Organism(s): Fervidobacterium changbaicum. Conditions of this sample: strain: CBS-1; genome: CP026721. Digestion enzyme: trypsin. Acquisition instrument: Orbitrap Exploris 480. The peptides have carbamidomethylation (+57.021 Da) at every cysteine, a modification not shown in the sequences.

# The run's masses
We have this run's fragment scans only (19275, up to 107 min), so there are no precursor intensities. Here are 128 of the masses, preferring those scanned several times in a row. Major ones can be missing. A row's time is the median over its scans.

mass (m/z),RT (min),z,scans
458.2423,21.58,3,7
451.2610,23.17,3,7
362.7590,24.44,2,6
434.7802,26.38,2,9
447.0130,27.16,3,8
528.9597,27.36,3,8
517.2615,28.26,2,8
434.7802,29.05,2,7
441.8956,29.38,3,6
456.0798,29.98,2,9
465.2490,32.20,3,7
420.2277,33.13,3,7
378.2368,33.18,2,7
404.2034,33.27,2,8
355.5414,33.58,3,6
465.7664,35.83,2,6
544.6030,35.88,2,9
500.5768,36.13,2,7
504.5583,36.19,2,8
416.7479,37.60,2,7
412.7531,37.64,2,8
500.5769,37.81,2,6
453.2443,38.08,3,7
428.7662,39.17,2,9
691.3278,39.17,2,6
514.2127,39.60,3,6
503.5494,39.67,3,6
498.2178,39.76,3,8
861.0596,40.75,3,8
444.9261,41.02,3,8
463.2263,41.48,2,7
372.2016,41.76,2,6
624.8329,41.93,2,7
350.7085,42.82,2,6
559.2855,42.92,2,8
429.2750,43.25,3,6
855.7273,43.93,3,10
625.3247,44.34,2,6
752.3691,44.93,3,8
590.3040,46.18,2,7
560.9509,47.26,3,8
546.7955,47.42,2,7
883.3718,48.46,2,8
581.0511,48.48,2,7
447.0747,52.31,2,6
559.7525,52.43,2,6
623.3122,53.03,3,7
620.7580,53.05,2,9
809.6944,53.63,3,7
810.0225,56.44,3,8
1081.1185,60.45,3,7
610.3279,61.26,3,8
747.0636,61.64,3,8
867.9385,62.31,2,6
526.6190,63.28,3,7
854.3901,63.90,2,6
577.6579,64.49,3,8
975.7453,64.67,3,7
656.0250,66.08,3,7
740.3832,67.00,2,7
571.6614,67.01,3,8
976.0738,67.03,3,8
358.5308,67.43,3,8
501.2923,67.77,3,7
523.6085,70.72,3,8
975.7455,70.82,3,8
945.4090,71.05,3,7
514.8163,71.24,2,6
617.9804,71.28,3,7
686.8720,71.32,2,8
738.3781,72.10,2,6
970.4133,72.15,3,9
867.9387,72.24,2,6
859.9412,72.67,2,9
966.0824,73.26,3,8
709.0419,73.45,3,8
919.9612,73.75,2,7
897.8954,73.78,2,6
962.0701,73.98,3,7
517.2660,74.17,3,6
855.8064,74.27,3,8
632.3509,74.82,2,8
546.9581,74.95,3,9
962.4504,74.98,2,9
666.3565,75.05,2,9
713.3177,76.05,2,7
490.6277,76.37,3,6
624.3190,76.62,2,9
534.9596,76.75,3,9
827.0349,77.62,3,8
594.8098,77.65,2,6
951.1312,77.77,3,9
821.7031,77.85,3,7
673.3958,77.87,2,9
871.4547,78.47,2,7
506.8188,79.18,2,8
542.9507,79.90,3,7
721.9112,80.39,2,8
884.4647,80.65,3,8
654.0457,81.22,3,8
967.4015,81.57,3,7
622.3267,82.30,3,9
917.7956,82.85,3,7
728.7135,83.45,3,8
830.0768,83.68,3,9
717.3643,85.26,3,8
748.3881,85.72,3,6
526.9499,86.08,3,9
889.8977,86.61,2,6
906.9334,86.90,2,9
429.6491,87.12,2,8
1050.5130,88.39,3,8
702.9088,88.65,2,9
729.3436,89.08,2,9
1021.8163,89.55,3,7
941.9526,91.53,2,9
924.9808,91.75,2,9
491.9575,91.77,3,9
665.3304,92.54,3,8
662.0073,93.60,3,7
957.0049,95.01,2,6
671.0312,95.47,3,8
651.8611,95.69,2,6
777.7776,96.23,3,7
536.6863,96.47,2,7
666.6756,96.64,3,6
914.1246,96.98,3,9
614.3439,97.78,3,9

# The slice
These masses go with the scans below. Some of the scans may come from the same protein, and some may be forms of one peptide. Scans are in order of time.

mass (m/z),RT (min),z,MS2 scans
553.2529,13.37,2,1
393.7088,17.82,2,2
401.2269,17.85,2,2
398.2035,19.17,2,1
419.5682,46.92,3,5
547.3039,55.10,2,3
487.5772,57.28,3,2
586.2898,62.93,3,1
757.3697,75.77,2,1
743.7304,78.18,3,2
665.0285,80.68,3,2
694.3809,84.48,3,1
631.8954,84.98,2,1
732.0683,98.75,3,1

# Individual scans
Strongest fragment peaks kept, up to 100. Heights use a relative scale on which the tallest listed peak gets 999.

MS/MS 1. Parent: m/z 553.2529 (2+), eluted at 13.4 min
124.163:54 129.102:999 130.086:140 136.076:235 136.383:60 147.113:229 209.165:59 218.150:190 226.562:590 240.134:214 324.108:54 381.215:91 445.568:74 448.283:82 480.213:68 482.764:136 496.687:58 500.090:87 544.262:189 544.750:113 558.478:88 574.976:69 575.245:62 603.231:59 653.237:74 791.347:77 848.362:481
Matched peaks:
- y1, 147.113
- y2, 218.150
- y3, 381.215
- y6, 791.347
- y7, 848.362
- y1-H2O, 129.102
- y1-NH3, 130.086
- b2-H2O, 240.134
- imm. Y, 136.076
Peptide matches:
1. EKGSCYYAK 99%

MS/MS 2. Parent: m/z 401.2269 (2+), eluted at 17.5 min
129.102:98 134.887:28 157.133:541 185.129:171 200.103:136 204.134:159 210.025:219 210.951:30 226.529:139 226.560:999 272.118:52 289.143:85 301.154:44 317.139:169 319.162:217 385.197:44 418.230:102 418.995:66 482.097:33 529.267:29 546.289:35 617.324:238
Matched peaks:
- y2, 204.134
- y3, 319.162
- y4, 418.230
- y5, 546.289
- y6, 617.324
- b2, 185.129
- y1-H2O, 129.102
- y3-H2O, 301.154
- y5-NH3, 529.267
- a2, 157.133
- internal-AQ, 200.103
Peptide matches:
1. ALAQVDGK 99%

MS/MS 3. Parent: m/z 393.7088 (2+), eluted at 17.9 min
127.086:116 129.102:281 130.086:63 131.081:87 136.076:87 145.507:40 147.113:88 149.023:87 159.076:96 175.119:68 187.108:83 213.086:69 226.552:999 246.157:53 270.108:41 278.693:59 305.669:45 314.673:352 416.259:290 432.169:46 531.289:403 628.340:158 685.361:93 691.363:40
Matched peaks:
- y1, 175.119
- y2, 246.157
- y4, 416.259
- y5, 531.289
- y6, 628.340
- y6 2+, 314.673
- y7, 685.361
- b2, 159.076
- y6-H2O 2+, 305.669
- a2, 131.081
- internal-PD, 213.086
- internal-GPD, 270.108
Peptide matches:
1. TGPDGIAR 99%

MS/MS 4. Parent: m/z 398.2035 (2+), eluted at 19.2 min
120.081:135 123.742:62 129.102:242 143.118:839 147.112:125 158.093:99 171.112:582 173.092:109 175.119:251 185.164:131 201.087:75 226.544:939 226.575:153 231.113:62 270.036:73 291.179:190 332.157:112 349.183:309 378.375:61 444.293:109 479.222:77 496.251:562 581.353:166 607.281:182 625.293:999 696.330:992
Matched peaks:
- y1, 175.119
- y3, 349.183
- y4, 496.251
- y5, 625.293
- y6, 696.330
- b2, 171.112
- y1-NH3, 158.093
- y3-NH3, 332.157
- y4-NH3, 479.222
- y5-H2O, 607.281
- a2, 143.118
- internal-AE-CO, 173.092
- internal-AE, 201.087
- imm. F, 120.081
Peptide matches:
1. VAEFSSR 99%

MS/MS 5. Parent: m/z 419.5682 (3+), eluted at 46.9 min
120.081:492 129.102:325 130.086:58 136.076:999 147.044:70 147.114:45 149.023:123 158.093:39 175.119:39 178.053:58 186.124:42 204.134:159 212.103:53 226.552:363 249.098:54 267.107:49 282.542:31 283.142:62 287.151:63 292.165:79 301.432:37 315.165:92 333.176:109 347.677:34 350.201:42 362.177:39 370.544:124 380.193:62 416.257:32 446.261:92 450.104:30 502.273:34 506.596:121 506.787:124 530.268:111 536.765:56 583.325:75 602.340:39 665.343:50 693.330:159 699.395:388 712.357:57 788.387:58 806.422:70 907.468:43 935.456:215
Matched peaks:
- y1, 175.119
- y3, 416.257
- y4, 602.340
- y5, 699.395
- y5 2+, 350.201
- y8 2+, 506.787
- y9 3+, 370.544
- y1-NH3, 158.093
- internal-PNA, 283.142
- imm. F, 120.081
Peptide matches:
1. FPNAKPWQIR 99%

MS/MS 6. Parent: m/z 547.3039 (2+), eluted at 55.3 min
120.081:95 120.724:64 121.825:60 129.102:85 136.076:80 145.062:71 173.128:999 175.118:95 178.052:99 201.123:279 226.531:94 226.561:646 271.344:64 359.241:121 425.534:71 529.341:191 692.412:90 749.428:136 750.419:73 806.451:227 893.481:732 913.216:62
Matched peaks:
- y1, 175.118
- y3, 359.241
- y5, 529.341
- y6, 692.412
- y7, 749.428
- y8, 806.451
- y9, 893.481
- b2, 201.123
- a2, 173.128
- internal-SG, 145.062
- imm. Y, 136.076
Peptide matches:
1. SLSGGYGIALR 99%

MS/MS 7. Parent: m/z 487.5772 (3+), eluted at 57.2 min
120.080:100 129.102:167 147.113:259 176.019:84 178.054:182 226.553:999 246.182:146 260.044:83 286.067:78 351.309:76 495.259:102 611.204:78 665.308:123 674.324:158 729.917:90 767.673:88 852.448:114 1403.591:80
Matched peaks:
- y1, 147.113
- y2, 246.182
- y8, 852.448
- y9 2+, 495.259
- y12 2+, 674.324
- y1-H2O, 129.102
Peptide matches:
1. LGWDHDTGYGLVK 90%

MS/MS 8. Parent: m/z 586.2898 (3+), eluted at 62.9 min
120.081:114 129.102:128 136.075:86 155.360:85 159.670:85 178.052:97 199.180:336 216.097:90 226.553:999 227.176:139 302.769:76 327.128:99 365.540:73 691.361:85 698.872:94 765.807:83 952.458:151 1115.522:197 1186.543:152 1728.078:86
Matched peaks:
- y7, 952.458
- y8, 1115.522
- y9, 1186.543
- b2, 227.176
- y1-H2O, 129.102
- a2, 199.180
- imm. F, 120.081
- imm. Y, 136.075
Peptide matches:
1. LLENTAYDFNWKDK 90%

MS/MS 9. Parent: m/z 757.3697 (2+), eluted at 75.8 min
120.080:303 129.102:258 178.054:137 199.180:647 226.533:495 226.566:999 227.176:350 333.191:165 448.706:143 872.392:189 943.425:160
Relative to scan 8, the neutral mass is about 243.12 Da lighter. Recurring here: that scan's b2. Moved by the same mass: that scan's y8 to 872.392 (y6 here), y9 to 943.425 (y7 here).
Matched peaks:
- y2, 333.191
- y6, 872.392
- y7, 943.425
- b2, 227.176
- y1-H2O, 129.102
- a2, 199.180
- imm. F, 120.080
Peptide matches:
1. LLENTAYDFNWK 90%

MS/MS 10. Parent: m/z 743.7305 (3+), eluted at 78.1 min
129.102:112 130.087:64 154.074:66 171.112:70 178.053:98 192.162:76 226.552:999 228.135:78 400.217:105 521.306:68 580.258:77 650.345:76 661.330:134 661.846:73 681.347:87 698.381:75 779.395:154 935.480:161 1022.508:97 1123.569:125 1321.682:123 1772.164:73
Matched peaks:
- y4, 521.306
- y5, 650.345
- y6, 779.395
- y8, 935.480
- y9, 1022.508
- y10, 1123.569
- y12, 1321.682
- y12 2+, 661.330
- b2, 228.135
- b4, 400.217
- b7, 698.381
- y1-H2O, 129.102
- y1-NH3, 130.087
- b7-NH3, 681.347
Peptide matches:
1. LNTALQGPLPTTSGVEEFQVK 99%

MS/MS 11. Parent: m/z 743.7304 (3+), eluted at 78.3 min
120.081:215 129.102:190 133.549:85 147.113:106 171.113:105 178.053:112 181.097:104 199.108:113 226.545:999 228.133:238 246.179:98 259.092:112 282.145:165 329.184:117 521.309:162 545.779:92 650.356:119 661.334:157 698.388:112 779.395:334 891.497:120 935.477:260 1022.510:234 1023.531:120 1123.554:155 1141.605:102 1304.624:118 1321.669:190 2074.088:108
Same precursor as scan 10 and at about the same time. The peaks in common include scan 10's y4, y5, y6, y8, y9, y10, y12 and y12 2+.
Matched peaks:
- y1, 147.113
- y2, 246.179
- y4, 521.309
- y5, 650.356
- y6, 779.395
- y8, 935.477
- y9, 1022.510
- y10, 1123.554
- y12, 1321.669
- y12 2+, 661.334
- b2, 228.133
- b3, 329.184
- b7, 698.388
- y1-H2O, 129.102
- y12-NH3, 1304.624
- b9-NH3, 891.497
- internal-PT-CO, 171.113
- internal-PT-H2O, 181.097
- internal-PT, 199.108
- internal-EE, 259.092
- imm. F, 120.081
Peptide matches:
1. LNTALQGPLPTTSGVEEFQVK 99%

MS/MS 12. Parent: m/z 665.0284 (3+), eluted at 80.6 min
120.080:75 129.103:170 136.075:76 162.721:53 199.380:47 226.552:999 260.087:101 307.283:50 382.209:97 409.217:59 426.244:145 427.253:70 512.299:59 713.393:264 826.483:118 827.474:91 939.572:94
Matched peaks:
- y4, 426.244
- y7, 713.393
- y8, 826.483
- y9, 939.572
- b3, 260.087
- y4-NH3, 409.217
- internal-PGVQ, 382.209
Peptide matches:
1. SDGVSVGAPGVQILSTVPGPR 90%

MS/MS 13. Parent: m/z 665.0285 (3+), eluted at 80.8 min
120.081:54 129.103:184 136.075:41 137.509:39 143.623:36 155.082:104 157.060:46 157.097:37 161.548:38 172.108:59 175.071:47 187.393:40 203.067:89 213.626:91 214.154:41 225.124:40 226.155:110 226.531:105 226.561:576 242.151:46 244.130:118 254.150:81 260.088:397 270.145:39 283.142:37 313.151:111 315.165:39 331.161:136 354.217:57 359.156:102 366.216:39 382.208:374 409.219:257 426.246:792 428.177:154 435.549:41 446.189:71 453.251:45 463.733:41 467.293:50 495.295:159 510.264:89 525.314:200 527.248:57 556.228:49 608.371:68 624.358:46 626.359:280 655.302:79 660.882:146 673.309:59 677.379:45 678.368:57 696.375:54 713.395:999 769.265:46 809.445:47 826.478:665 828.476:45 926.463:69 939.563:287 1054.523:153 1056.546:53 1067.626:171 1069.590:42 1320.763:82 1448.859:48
Same precursor as scan 12 and at about the same time. Recurring here: that scan's b3, y4, y7, y8 and y9.
Matched peaks:
- y4, 426.246
- y4 2+, 213.626
- y5, 525.314
- y6, 626.359
- y7, 713.395
- y8, 826.478
- y9, 939.563
- y10, 1067.626
- y13, 1320.763
- y13 2+, 660.882
- b2, 203.067
- b3, 260.088
- b4, 359.156
- b5, 446.189
- b8, 673.309
- b11, 926.463
- b12, 1054.523
- y4-NH3, 409.219
- y7-NH3, 696.375
- y8-NH3, 809.445
- b5-H2O, 428.177
- b6-H2O, 527.248
- b8-H2O, 655.302
- a2, 175.071
- a4, 331.161
- internal-GV-CO, 129.103
- internal-PG, 155.082
- internal-GV, 157.097
- internal-QI-CO, 214.154
- internal-QI, 242.151
- internal-GVS, 244.130
- internal-PGV, 254.150
- internal-GAPG, 283.142
- internal-SVGA, 315.165
- internal-PGVQ, 382.208
- internal-PGVQI, 495.295
Peptide matches:
1. SDGVSVGAPGVQILSTVPGPR 99%

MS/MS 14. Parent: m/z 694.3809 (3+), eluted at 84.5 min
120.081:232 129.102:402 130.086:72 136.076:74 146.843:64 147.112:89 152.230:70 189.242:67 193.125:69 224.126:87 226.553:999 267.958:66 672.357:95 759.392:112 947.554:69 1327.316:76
Matched peaks:
- y1, 147.112
- y6, 672.357
- y7, 759.392
- y1-H2O, 129.102
- y1-NH3, 130.086
- imm. F, 120.081
Peptide matches:
1. KLGIDVIIDFAHSPDALEK 60%
2. something unlisted 40%

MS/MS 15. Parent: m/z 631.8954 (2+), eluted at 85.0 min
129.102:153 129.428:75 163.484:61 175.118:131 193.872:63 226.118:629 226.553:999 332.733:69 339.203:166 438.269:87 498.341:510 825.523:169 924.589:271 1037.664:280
Matched peaks:
- y1, 175.118
- y4, 498.341
- y7, 825.523
- y8, 924.589
- y9, 1037.664
- b2, 226.118
- b3, 339.203
- b4, 438.269
Peptide matches:
1. PQIVIVDPLLR 99%

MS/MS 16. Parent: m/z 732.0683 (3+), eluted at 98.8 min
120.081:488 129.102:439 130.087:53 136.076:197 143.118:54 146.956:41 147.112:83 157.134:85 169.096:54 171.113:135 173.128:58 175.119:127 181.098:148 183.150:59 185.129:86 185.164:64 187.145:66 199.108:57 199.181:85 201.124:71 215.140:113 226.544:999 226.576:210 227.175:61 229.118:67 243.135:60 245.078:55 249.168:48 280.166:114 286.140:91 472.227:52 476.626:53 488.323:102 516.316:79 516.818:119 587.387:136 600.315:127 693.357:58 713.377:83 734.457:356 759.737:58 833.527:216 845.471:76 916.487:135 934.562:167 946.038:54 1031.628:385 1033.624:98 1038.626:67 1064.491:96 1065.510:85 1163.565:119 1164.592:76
Matched peaks:
- y1, 175.119
- y4, 488.323
- y5, 587.387
- y6, 734.457
- y7, 833.527
- y8, 934.562
- y9, 1031.628
- y9 2+, 516.316
- b2, 215.140
- b9, 1064.491
- b10, 1163.565
- a2, 187.145
- imm. F, 120.081
- imm. Y, 136.076
Peptide matches:
1. ITDAYKEWGVPTVFVSLIR 99%

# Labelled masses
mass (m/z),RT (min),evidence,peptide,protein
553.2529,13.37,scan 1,EKGSCYYAK,Peptidase S8 (A0ABX5QSD6)
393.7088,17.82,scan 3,TGPDGIAR,Peptidase S8 (A0ABX5QSD6)
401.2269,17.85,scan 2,ALAQVDGK,Peptidase S8 (A0ABX5QSD6)
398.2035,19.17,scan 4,VAEFSSR,Peptidase S8 (A0ABX5QSD6)
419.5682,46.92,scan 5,FPNAKPWQIR,Peptidase S8 (A0ABX5QSD6)
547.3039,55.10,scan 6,SLSGGYGIALR,Peptidase S8 (A0ABX5QSD6)
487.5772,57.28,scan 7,LGWDHDTGYGLVK,Peptidase S8 (A0ABX5QSD6)
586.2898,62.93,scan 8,LLENTAYDFNWKDK,Peptidase S8 (A0ABX5QSD6)
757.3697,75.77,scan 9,LLENTAYDFNWK,Peptidase S8 (A0ABX5QSD6)
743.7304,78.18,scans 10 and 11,LNTALQGPLPTTSGVEEFQVK,Peptidase S8 (A0ABX5QSD6)
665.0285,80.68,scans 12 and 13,SDGVSVGAPGVQILSTVPGPR,Peptidase S8 (A0ABX5QSD6)
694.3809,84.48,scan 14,KLGIDVIIDFAHSPDALEK (uncertain),-
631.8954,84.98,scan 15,PQIVIVDPLLR,Peptidase S8 (A0ABX5QSD6)
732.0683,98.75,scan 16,ITDAYKEWGVPTVFVSLIR,Peptidase S8 (A0ABX5QSD6)

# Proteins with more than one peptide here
- Scans 1, 2, 3, 4, 5, 6, 7, 8, 9, 10, 11, 12, 13, 15 and 16: 13 peptides of Peptidase S8 (CBS1_04230, A0ABX5QSD6). These scans cover residues 355-382, 425-434, 436-519, 541-559 and 602-612 of its 703 residues.